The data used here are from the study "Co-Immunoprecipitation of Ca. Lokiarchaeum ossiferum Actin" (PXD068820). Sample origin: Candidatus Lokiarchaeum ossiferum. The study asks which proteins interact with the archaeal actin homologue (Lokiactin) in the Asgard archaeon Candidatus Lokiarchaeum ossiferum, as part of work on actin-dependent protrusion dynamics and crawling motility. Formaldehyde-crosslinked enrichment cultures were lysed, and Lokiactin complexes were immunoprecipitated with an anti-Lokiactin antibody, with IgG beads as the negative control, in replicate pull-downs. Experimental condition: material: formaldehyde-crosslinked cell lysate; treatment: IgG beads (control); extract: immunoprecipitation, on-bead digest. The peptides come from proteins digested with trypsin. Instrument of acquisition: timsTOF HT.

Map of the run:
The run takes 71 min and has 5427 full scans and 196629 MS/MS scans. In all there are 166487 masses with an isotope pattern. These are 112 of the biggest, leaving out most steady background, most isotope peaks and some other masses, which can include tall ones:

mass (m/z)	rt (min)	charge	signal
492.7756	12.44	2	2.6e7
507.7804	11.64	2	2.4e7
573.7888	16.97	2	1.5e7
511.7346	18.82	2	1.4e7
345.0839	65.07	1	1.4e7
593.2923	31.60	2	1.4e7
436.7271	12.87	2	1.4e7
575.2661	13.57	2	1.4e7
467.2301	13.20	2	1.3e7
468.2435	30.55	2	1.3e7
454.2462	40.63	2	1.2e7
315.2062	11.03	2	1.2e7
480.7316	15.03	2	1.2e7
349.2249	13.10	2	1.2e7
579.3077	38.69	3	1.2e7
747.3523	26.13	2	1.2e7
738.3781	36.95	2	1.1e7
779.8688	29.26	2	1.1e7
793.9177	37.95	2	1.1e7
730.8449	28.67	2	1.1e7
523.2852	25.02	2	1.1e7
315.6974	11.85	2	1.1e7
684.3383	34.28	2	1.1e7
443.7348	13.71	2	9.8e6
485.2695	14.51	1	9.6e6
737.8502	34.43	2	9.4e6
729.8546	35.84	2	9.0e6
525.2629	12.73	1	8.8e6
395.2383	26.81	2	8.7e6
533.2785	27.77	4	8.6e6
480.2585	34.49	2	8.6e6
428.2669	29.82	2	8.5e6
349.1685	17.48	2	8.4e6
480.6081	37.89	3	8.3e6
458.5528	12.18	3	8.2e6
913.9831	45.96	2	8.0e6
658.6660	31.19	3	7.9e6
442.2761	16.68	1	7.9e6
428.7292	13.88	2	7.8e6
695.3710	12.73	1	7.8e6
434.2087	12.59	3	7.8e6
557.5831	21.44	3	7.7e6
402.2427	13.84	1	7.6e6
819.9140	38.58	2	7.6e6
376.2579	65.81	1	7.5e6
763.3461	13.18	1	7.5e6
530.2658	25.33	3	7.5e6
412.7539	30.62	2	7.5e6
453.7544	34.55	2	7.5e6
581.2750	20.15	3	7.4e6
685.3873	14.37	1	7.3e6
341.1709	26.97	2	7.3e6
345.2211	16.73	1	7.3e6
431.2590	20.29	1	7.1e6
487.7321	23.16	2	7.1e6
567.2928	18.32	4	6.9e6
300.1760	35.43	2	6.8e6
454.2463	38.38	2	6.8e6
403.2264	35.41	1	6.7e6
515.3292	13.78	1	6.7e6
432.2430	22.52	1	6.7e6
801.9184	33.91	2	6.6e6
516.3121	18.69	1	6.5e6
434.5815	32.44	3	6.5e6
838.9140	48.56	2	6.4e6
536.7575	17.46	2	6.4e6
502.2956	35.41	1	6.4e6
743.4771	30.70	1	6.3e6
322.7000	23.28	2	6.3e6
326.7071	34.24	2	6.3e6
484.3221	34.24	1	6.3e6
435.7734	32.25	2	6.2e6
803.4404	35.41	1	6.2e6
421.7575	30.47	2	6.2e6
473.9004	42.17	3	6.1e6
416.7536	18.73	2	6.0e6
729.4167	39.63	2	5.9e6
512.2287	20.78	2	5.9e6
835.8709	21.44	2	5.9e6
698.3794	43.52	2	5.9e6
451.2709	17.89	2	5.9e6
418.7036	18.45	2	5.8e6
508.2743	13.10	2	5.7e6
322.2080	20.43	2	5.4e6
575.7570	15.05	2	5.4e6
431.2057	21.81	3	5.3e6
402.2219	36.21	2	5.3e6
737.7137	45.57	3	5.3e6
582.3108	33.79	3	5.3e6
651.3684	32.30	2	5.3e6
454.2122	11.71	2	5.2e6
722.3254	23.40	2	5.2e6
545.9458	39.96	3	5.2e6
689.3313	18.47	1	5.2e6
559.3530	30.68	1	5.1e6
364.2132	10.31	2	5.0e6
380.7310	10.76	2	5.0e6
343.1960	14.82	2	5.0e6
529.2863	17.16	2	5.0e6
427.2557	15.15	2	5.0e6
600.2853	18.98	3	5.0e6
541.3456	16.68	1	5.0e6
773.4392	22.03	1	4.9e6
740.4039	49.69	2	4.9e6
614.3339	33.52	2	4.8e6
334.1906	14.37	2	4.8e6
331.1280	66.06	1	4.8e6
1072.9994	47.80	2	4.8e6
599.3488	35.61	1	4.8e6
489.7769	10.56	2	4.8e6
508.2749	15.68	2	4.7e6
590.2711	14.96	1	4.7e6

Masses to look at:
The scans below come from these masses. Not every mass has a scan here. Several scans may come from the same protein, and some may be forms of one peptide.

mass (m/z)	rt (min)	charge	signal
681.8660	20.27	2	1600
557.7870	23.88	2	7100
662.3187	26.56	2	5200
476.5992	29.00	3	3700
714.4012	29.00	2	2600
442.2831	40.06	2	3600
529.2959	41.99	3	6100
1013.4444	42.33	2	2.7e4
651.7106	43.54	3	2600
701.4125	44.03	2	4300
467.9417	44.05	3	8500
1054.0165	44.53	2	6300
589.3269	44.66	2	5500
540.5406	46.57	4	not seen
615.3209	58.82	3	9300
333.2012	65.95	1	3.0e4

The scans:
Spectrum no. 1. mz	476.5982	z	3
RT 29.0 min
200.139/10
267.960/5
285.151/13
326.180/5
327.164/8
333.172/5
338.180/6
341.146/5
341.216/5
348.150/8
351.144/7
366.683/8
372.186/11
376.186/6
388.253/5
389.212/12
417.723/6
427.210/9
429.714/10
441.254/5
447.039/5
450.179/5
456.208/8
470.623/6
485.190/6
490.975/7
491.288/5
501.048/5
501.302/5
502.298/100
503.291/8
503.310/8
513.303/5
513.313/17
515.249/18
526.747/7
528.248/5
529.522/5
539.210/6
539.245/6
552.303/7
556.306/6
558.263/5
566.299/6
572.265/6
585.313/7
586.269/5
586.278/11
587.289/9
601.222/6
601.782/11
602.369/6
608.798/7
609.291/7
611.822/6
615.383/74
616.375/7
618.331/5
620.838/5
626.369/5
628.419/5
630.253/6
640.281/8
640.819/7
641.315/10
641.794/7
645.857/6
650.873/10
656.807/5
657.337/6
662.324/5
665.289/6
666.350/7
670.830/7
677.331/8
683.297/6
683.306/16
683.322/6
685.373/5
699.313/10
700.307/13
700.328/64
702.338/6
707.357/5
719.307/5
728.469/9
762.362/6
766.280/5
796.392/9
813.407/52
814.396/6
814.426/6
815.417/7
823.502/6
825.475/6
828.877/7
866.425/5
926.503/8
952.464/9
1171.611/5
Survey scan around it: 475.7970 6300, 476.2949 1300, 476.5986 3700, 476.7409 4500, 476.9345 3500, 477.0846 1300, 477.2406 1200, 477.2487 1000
Top candidate: KQEEANLIINGAK (prob. 99%)
Protein: Vitamin B12 import ATP-binding protein BtuD (NEF87_004693, A0ABY6HYE2)
Peak annotations: {"389.212": "y4", "502.298": "y5", "615.383": "y6", "728.469": "y7", "1171.611": "y11", "515.249": "b4", "586.278": "b5", "700.328": "b6", "813.407": "b7", "926.503": "b8", "200.139": "y2-H2O", "372.186": "y4-NH3", "825.475": "y8-NH3", "683.297": "b6-NH3", "796.392": "b7-NH3", "341.216": "NLI internal"}

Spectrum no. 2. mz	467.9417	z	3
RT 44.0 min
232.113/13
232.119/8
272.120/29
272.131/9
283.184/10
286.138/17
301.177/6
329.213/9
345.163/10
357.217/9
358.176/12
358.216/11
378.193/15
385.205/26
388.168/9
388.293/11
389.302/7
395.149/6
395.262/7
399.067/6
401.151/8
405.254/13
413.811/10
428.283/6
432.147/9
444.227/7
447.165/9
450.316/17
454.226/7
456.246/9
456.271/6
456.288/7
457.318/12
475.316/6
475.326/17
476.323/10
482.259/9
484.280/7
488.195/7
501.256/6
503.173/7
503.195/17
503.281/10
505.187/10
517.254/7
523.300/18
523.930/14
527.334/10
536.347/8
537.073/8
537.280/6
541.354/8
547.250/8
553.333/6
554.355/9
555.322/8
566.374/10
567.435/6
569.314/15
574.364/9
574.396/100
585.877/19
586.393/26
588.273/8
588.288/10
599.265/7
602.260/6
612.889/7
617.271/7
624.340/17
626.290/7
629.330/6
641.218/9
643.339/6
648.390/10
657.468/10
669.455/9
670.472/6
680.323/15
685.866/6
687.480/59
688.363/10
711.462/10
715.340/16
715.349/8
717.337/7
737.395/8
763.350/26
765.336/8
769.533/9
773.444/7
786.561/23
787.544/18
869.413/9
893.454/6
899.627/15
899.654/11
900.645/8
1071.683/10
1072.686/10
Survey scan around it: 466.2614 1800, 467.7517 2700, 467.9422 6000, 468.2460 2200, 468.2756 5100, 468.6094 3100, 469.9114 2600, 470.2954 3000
Top candidate: AC(+57.02)VGDLVIVSIKK (prob. 99%)
Protein: Large ribosomal subunit protein uL14 (rpl14, A0ABY6HUT2)
Peak annotations: {"388.293": "y3", "475.326": "y4", "574.396": "y5", "687.480": "y6", "899.627": "y8", "450.316": "y8++", "1071.683": "y10", "536.347": "y10++", "585.877": "y11++", "388.168": "b4", "503.195": "b5", "715.340": "b7", "457.318": "y4-H2O", "527.334": "y10-H2O++", "1072.686": "y10 isotope"}

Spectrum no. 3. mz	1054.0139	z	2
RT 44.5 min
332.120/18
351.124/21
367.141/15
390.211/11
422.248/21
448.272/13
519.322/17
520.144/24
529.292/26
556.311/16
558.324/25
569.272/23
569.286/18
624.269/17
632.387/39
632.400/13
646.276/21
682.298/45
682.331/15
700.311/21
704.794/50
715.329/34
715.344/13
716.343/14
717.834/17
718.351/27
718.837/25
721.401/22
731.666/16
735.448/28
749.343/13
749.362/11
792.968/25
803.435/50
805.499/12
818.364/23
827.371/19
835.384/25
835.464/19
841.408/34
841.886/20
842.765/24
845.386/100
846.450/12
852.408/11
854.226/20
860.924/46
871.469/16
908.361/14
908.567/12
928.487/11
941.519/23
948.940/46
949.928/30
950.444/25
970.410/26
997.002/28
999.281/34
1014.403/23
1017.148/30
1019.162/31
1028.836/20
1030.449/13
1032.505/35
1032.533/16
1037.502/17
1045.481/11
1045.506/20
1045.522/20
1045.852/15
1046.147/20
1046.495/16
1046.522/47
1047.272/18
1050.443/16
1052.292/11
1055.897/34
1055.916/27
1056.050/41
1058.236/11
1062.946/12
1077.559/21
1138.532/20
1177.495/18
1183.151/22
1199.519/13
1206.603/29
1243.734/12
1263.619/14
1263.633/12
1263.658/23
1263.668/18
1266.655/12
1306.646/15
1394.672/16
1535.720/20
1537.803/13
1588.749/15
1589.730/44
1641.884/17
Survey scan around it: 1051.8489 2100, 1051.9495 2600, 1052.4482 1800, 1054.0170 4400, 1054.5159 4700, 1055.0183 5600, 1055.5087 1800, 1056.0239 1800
Top candidate: PLQDNFEGENETTIASITK (prob. 60%) or none of these (prob. 40%)
Protein: Vitamin B12 import ATP-binding protein BtuD (NEF87_004693, A0ABY6HYE2), if the peptide is right
Peak annotations: {"448.272": "y4", "519.322": "y5", "632.400": "y6", "1077.559": "y10", "1206.603": "y11", "1263.633": "y12", "948.940": "y17++", "715.344": "b6", "1030.449": "b9", "827.371": "b7-NH3", "1045.506": "prec-NH3++"}

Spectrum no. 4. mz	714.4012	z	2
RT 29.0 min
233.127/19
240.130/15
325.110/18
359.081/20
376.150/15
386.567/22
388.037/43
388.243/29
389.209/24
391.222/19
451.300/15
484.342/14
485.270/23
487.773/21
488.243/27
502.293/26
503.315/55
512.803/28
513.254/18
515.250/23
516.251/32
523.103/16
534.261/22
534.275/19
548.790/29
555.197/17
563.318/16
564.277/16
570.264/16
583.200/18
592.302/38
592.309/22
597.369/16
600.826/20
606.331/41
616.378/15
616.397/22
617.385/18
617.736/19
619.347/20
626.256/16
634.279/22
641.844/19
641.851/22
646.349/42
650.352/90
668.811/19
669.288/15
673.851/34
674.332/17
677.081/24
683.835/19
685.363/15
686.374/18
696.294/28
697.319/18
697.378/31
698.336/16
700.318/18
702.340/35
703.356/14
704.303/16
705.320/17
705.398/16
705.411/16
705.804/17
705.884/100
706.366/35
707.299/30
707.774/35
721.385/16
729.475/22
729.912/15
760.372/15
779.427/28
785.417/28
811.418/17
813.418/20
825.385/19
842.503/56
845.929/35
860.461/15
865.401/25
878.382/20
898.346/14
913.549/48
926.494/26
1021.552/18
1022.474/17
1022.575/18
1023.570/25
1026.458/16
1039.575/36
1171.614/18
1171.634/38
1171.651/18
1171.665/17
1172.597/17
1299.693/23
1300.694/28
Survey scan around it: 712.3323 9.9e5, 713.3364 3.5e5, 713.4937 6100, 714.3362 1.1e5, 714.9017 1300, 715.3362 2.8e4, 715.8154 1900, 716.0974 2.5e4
The same neutral mass as scan 1, in a different charge state and at about the same time. Shared peaks include that scan's b4, b6, b7, b8, y4, y5 and y11.
Top candidate: KQEEANLIINGAK (prob. 99%)
Protein: Vitamin B12 import ATP-binding protein BtuD (NEF87_004693, A0ABY6HYE2)
Peak annotations: {"389.209": "y4", "502.293": "y5", "842.503": "y8", "913.549": "y9", "1171.634": "y11", "1299.693": "y12", "650.352": "y12++", "515.250": "b4", "700.318": "b6", "813.418": "b7", "926.494": "b8", "1039.575": "b9", "485.270": "y5-NH3", "641.844": "y12-NH3++", "240.130": "b2-NH3", "1021.552": "b9-H2O", "785.417": "a7", "705.398": "prec-H2O++", "705.884": "prec-NH3++", "1300.694": "y12 isotope"}

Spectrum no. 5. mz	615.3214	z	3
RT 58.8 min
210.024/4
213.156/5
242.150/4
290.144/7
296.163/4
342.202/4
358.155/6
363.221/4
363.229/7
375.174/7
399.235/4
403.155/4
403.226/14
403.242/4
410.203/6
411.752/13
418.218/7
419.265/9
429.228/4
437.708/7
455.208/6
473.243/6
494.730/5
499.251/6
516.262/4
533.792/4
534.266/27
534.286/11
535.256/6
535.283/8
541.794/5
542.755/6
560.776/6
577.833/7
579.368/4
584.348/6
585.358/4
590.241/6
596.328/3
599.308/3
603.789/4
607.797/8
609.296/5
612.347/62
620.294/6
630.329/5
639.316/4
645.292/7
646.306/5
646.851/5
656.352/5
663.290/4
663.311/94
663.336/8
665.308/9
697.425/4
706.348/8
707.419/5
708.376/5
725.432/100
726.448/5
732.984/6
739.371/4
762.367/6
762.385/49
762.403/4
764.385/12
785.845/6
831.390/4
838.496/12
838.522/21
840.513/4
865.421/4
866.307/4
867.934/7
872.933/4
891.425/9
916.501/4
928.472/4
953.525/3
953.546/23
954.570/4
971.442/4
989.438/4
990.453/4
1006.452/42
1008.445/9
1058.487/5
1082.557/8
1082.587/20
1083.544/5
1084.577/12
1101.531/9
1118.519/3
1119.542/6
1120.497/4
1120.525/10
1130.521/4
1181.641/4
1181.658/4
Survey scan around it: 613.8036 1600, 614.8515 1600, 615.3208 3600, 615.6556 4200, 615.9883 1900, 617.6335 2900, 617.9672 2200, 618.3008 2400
Top candidate: ERVNLLLDEVEMLDR (prob. 99%)
Protein: Vitamin B12 import ATP-binding protein BtuD (NEF87_004693, A0ABY6HYE2)
Peak annotations: {"290.144": "y2", "403.226": "y3", "534.266": "y4", "663.311": "y5", "762.385": "y6", "891.425": "y7", "1006.452": "y8", "1119.542": "y9", "612.347": "b5", "725.432": "b6", "363.221": "b6++", "838.522": "b7", "953.546": "b8", "1082.587": "b9", "541.794": "b9++", "1181.658": "b10", "516.262": "y4-H2O", "645.292": "y5-H2O", "437.708": "y7-NH3++", "989.438": "y8-NH3", "494.730": "y8-H2O++", "1101.531": "y9-H2O", "607.797": "y10-H2O++", "707.419": "b6-H2O", "646.851": "b11-H2O++", "342.202": "LLD internal", "473.243": "VEML internal"}

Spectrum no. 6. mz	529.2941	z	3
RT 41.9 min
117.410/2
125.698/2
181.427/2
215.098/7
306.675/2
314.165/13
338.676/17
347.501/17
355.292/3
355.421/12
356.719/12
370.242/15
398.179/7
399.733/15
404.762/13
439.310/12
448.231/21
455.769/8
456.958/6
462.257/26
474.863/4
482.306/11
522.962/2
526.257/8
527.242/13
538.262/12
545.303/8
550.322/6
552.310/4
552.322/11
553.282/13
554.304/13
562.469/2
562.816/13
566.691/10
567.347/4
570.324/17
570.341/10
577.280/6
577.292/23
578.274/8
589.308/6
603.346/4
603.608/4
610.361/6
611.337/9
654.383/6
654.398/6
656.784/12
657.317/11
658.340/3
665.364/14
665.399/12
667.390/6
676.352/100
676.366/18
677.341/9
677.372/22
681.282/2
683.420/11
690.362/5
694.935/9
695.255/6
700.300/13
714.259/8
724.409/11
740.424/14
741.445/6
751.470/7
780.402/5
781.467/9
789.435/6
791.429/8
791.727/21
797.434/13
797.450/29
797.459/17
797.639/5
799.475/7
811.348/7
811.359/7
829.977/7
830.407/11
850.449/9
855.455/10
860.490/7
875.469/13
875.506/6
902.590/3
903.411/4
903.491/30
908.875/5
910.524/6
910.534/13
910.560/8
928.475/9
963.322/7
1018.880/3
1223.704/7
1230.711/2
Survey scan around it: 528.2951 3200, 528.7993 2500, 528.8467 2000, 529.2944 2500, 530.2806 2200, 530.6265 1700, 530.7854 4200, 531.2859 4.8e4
Top candidate: QKIEALGGIVDVESK (prob. 99%)
Protein: Chemotaxis protein CheA (NEF87_000981, A0ABY6HMG2)
Peak annotations: {"462.257": "y4", "577.280": "y5", "676.352": "y6", "338.676": "y6++", "789.435": "y7", "903.491": "y9", "665.364": "y13++", "370.242": "b3", "570.324": "b5", "683.420": "b6", "740.424": "b7", "797.450": "b8", "910.534": "b9", "455.769": "b9++", "562.816": "b11++", "1223.704": "b12", "658.340": "y6-H2O", "552.310": "b5-H2O", "665.399": "b6-H2O", "554.304": "b11-NH3++", "603.346": "b12-H2O++"}

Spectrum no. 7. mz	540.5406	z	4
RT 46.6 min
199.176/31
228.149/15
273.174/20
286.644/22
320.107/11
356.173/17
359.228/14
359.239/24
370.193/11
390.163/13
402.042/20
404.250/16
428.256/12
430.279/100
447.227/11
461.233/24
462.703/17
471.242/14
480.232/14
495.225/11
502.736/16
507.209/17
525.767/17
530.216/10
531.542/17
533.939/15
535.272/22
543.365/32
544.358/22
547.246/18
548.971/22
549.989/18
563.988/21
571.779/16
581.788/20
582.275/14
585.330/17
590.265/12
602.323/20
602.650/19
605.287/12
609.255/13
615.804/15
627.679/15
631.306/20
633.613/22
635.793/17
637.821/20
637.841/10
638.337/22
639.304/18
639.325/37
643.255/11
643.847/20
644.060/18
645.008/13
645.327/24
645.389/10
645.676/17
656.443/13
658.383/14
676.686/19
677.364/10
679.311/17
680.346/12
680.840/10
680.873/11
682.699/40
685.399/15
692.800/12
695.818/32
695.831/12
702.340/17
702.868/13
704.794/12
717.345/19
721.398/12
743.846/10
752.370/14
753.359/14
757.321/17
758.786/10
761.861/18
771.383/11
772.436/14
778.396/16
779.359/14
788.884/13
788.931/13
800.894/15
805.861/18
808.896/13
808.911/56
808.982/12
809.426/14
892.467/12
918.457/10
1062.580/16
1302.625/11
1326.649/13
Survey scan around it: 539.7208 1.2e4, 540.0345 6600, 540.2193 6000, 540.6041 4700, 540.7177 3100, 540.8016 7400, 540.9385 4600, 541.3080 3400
Top candidate: LLEDLHNRAPDLNDLAIAR (prob. 99%)
Protein: Roadblock/LAMTOR2 domain-containing protein (NEF87_003734, A0ABY6HY26)
Peak annotations: {"359.239": "y3", "430.279": "y4", "543.365": "y5", "658.383": "y6", "772.436": "y7", "645.008": "y17+++", "682.699": "y18+++", "471.242": "b4", "721.398": "b6", "1062.580": "b9", "637.821": "b11++", "808.911": "b14++", "892.467": "b16-NH3++", "495.225": "EDLH internal"}

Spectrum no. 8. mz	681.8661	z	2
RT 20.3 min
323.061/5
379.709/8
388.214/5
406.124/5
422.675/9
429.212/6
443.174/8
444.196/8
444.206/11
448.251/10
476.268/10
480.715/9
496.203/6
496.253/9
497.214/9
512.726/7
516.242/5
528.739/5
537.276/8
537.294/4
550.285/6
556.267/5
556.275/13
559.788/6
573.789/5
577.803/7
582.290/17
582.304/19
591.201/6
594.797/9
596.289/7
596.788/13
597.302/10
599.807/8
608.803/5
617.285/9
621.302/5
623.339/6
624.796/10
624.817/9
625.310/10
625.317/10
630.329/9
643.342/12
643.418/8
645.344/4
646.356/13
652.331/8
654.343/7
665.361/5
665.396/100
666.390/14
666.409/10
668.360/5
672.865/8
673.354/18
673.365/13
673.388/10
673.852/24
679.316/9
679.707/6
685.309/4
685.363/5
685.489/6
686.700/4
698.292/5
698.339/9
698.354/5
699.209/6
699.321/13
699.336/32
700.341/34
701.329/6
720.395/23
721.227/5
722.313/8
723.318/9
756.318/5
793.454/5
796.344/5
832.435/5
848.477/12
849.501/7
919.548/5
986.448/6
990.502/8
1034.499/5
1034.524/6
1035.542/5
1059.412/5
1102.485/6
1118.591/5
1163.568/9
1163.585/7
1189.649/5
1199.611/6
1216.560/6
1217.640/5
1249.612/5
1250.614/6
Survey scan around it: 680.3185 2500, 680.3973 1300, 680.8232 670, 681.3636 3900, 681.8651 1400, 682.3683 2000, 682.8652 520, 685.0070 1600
Top candidate: AKEDAKPFETVK (prob. 99%)
Protein: Elongation factor 2 (NEF87_004973, A0ABY6HYS0)
Peak annotations: {"476.268": "y4", "623.339": "y5", "720.395": "y6", "848.477": "y7", "1163.585": "y10", "582.304": "y10++", "646.356": "y11++", "444.206": "b4", "643.342": "b6", "608.803": "b11++", "573.789": "y10-NH3++", "550.285": "b10-H2O++", "1199.611": "b11-NH3", "599.807": "b11-H2O++", "672.865": "prec-H2O++", "673.354": "prec-NH3++", "673.852": "prec-NH3++ isotope"}

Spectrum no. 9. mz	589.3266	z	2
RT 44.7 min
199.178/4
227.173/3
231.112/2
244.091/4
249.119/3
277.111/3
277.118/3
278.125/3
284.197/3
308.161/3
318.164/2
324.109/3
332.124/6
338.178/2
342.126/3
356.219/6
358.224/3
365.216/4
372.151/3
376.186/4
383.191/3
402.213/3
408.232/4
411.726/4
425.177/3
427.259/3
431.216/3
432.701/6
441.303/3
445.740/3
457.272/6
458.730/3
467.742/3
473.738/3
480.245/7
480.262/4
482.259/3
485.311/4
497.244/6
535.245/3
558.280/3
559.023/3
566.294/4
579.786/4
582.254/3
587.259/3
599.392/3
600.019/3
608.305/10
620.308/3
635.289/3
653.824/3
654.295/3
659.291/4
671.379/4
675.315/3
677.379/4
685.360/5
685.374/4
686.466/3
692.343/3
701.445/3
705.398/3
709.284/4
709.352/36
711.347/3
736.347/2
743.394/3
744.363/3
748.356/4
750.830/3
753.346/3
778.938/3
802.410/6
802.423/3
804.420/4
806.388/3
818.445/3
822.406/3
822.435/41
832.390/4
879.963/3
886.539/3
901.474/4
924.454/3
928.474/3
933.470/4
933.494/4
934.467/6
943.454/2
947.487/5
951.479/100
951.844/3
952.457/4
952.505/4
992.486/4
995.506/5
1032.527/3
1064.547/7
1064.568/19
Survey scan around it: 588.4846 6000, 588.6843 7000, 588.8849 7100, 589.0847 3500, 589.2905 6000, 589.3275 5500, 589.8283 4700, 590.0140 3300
Top candidate: ILEITQDAFK (prob. 99%)
Protein: Elongation factor 2 (NEF87_004973, A0ABY6HYS0)
Peak annotations: {"365.216": "y3", "480.245": "y4", "608.305": "y5", "709.352": "y6", "822.435": "y7", "411.726": "y7++", "951.479": "y8", "1064.568": "y9", "227.173": "b2", "356.219": "b3", "804.420": "y7-H2O", "933.470": "y8-H2O", "199.178": "a2", "244.091": "QD internal"}

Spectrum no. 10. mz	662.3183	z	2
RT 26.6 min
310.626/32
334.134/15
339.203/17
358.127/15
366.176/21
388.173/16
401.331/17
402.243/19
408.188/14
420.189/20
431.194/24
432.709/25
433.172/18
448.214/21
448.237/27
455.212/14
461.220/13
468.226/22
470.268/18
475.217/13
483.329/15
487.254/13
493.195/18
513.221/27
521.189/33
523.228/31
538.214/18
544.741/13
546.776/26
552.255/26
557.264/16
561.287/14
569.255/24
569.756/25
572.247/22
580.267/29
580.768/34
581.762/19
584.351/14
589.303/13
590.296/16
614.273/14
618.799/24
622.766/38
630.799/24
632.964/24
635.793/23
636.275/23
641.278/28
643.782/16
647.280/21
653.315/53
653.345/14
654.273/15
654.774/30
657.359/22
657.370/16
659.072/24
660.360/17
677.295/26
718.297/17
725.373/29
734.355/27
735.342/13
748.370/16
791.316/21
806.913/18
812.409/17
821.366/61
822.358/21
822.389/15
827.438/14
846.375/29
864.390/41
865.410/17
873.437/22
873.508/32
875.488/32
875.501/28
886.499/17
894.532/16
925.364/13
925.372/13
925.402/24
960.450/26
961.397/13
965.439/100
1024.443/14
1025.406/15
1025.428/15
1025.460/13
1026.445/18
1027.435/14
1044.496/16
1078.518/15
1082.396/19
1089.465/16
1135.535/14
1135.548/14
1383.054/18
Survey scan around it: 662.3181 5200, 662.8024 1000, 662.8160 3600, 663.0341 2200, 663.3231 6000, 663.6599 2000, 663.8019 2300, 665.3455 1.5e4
Top candidate: STGLTSESIDGEK (prob. 90%)
Protein: ABC transmembrane type-1 domain-containing protein (NEF87_001626, A0ABY6HP98)
Peak annotations: {"561.287": "y5", "864.390": "y8", "965.439": "y9", "1078.518": "y10", "1135.548": "y11", "618.799": "y12++", "846.375": "y8-H2O", "653.315": "prec-H2O++"}

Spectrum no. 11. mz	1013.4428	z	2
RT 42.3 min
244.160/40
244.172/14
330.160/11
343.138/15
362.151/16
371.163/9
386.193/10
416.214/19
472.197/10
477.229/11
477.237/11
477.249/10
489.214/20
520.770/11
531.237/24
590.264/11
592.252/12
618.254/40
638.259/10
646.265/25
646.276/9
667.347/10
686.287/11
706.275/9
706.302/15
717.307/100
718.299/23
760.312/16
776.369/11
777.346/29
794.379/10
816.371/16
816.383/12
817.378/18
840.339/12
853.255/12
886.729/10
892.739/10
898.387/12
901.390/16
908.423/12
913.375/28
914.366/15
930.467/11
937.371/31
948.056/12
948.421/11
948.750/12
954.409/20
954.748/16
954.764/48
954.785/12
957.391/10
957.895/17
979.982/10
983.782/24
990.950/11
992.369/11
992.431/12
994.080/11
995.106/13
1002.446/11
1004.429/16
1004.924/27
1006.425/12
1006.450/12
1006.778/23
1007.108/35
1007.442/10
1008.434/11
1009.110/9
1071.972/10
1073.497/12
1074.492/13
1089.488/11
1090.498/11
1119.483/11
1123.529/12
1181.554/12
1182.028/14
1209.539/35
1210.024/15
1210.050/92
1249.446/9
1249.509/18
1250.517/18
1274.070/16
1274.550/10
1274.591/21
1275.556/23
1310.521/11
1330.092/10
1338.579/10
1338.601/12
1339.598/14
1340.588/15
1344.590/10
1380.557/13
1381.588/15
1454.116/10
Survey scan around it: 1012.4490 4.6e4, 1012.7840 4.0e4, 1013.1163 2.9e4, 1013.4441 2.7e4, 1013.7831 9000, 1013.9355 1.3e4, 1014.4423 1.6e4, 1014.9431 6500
Top candidate: ISFEDNAC(+57.02)C(+57.02)IVADDGDPK (prob. 90%)
Protein: Large ribosomal subunit protein uL14 (rpl14, A0ABY6HUT2)
Peak annotations: {"416.214": "y4", "531.237": "y5", "646.265": "y6", "717.307": "y7", "816.371": "y8", "1089.488": "y10", "1249.509": "y11", "913.375": "y16++", "477.237": "b4", "592.252": "b5", "706.302": "b6", "777.346": "b7", "937.371": "b8", "760.312": "b7-NH3", "1004.429": "prec-H2O++", "1004.924": "prec-NH3++", "1090.498": "y10 isotope", "1250.517": "y11 isotope"}

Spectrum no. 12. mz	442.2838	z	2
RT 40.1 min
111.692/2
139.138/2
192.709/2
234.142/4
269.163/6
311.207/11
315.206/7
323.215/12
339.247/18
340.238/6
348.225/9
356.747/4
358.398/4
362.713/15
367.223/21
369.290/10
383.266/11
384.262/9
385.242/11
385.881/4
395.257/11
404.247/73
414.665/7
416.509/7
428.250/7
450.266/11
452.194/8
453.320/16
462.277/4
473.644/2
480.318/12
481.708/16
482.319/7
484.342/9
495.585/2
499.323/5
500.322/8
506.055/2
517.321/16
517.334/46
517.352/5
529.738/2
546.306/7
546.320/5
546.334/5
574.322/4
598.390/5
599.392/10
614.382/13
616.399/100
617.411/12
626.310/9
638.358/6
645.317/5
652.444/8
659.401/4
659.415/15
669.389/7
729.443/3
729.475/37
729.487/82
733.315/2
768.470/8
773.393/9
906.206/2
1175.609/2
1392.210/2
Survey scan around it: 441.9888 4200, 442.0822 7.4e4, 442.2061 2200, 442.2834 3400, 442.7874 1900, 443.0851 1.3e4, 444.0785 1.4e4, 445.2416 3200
Top candidate: GPLVIGLSK (prob. 98%)
Protein: Elongation factor 2 (NEF87_004973, A0ABY6HYS0)
Peak annotations: {"234.142": "y2", "404.247": "y4", "517.334": "y5", "616.399": "y6", "729.487": "y7", "480.318": "b5", "499.323": "y5-H2O", "598.390": "y6-H2O", "383.266": "LVIG internal"}

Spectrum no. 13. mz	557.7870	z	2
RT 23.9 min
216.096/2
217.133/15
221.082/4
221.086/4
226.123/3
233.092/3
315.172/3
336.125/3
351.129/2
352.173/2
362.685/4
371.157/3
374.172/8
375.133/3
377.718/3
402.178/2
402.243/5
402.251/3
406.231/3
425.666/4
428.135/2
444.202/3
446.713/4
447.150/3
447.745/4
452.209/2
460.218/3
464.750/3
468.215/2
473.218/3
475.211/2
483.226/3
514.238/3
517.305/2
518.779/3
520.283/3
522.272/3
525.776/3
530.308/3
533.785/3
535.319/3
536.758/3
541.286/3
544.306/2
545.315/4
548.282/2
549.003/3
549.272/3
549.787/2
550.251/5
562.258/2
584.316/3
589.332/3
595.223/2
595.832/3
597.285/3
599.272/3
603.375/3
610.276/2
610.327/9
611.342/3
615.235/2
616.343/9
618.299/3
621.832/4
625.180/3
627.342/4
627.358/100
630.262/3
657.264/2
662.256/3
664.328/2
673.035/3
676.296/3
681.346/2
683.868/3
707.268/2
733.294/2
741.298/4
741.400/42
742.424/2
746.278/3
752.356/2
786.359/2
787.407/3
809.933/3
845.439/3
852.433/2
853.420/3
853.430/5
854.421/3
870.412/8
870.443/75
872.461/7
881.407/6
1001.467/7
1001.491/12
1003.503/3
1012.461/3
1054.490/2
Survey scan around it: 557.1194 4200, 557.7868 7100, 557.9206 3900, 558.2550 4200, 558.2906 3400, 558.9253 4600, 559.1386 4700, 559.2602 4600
Top candidate: LMENPQQVR (prob. 99%)
Protein: Elongation factor 2 (NEF87_004973, A0ABY6HYS0)
Peak annotations: {"402.243": "y3", "530.308": "y4", "627.358": "y5", "741.400": "y6", "870.443": "y7", "1001.491": "y8", "374.172": "b3", "610.327": "y5-NH3", "362.685": "y6-NH3++", "852.433": "y7-H2O", "853.420": "y7-NH3", "217.133": "a2", "549.272": "prec-NH3++", "375.133": "MEN internal", "854.421": "y7-NH3 isotope"}

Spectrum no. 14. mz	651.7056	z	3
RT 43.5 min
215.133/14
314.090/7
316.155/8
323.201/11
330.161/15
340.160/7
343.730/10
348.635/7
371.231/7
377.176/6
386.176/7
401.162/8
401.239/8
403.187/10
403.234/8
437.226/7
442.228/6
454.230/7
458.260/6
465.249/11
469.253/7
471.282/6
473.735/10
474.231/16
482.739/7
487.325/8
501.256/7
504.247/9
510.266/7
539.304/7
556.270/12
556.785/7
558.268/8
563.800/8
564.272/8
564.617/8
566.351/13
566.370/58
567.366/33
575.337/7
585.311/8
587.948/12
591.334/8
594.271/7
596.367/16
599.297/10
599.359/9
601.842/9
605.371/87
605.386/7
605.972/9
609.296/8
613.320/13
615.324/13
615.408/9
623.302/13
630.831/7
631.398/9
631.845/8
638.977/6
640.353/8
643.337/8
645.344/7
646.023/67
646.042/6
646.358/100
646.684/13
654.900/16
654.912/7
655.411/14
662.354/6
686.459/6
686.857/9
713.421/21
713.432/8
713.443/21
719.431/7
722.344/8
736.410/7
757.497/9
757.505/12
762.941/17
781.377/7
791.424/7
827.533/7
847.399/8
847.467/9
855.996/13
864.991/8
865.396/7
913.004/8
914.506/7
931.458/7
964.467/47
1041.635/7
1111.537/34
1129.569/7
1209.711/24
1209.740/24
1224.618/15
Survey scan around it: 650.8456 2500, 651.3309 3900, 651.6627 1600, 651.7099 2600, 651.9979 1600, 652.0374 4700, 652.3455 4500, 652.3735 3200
Top candidate: LESVSEVPAGNIAAIGGIKK (prob. 99%)
Protein: Elongation factor 2 (NEF87_004973, A0ABY6HYS0)
Peak annotations: {"615.408": "y6", "686.459": "y7", "343.730": "y7++", "757.497": "y8", "1041.635": "y11", "1209.740": "y13", "605.371": "y13++", "654.900": "y14++", "719.431": "y15++", "762.941": "y16++", "855.996": "y18++", "330.161": "b3", "847.467": "y18-NH3++", "646.023": "prec-NH3+++", "340.160": "PAGN internal", "646.358": "prec-NH3+++ isotope"}

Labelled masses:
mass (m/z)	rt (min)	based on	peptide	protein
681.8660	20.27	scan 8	AKEDAKPFETVK	Elongation factor 2 (A0ABY6HYS0)
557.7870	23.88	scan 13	LMENPQQVR	Elongation factor 2 (A0ABY6HYS0)
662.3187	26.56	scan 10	STGLTSESIDGEK	ABC transmembrane type-1 domain-containing protein (A0ABY6HP98)
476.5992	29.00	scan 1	KQEEANLIINGAK	Vitamin B12 import ATP-binding protein BtuD (A0ABY6HYE2)
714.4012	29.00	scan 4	KQEEANLIINGAK	Vitamin B12 import ATP-binding protein BtuD (A0ABY6HYE2)
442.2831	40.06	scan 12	GPLVIGLSK	Elongation factor 2 (A0ABY6HYS0)
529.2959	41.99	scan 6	QKIEALGGIVDVESK	Chemotaxis protein CheA (A0ABY6HMG2)
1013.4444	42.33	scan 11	ISFEDNAC(+57.02)C(+57.02)IVADDGDPK	rpl14
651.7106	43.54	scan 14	LESVSEVPAGNIAAIGGIKK	Elongation factor 2 (A0ABY6HYS0)
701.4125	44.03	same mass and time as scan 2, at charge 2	AC(+57.02)VGDLVIVSIKK	rpl14
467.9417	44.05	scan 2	AC(+57.02)VGDLVIVSIKK	rpl14
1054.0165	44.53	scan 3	PLQDNFEGENETTIASITK (uncertain)	Vitamin B12 import ATP-binding protein BtuD (A0ABY6HYE2), if the peptide is right
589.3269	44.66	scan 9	ILEITQDAFK	Elongation factor 2 (A0ABY6HYS0)
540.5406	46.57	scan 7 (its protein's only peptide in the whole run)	LLEDLHNRAPDLNDLAIAR	Roadblock/LAMTOR2 domain-containing protein (A0ABY6HY26) (rests on one peptide)
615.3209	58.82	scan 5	ERVNLLLDEVEMLDR	Vitamin B12 import ATP-binding protein BtuD (A0ABY6HYE2)
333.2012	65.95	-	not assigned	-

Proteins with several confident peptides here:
- Scans 1, 4 and 5: 2 peptides of Vitamin B12 import ATP-binding protein BtuD (NEF87_004693, A0ABY6HYE2). These scans cover residues 140-154 and 270-282 of its 352 residues. Scan 3 may belong here too.
- Scans 2 and 11: 2 peptides of Large ribosomal subunit protein uL14 (rpl14, A0ABY6HUT2). These scans cover residues 57-69 and 98-115 of its 142 residues.
- Scans 8, 9, 12, 13 and 14: 5 peptides of Elongation factor 2 (NEF87_004973, A0ABY6HYS0). These scans cover residues 14-22, 293-301, 348-367, 379-390 and 694-703 of its 763 residues.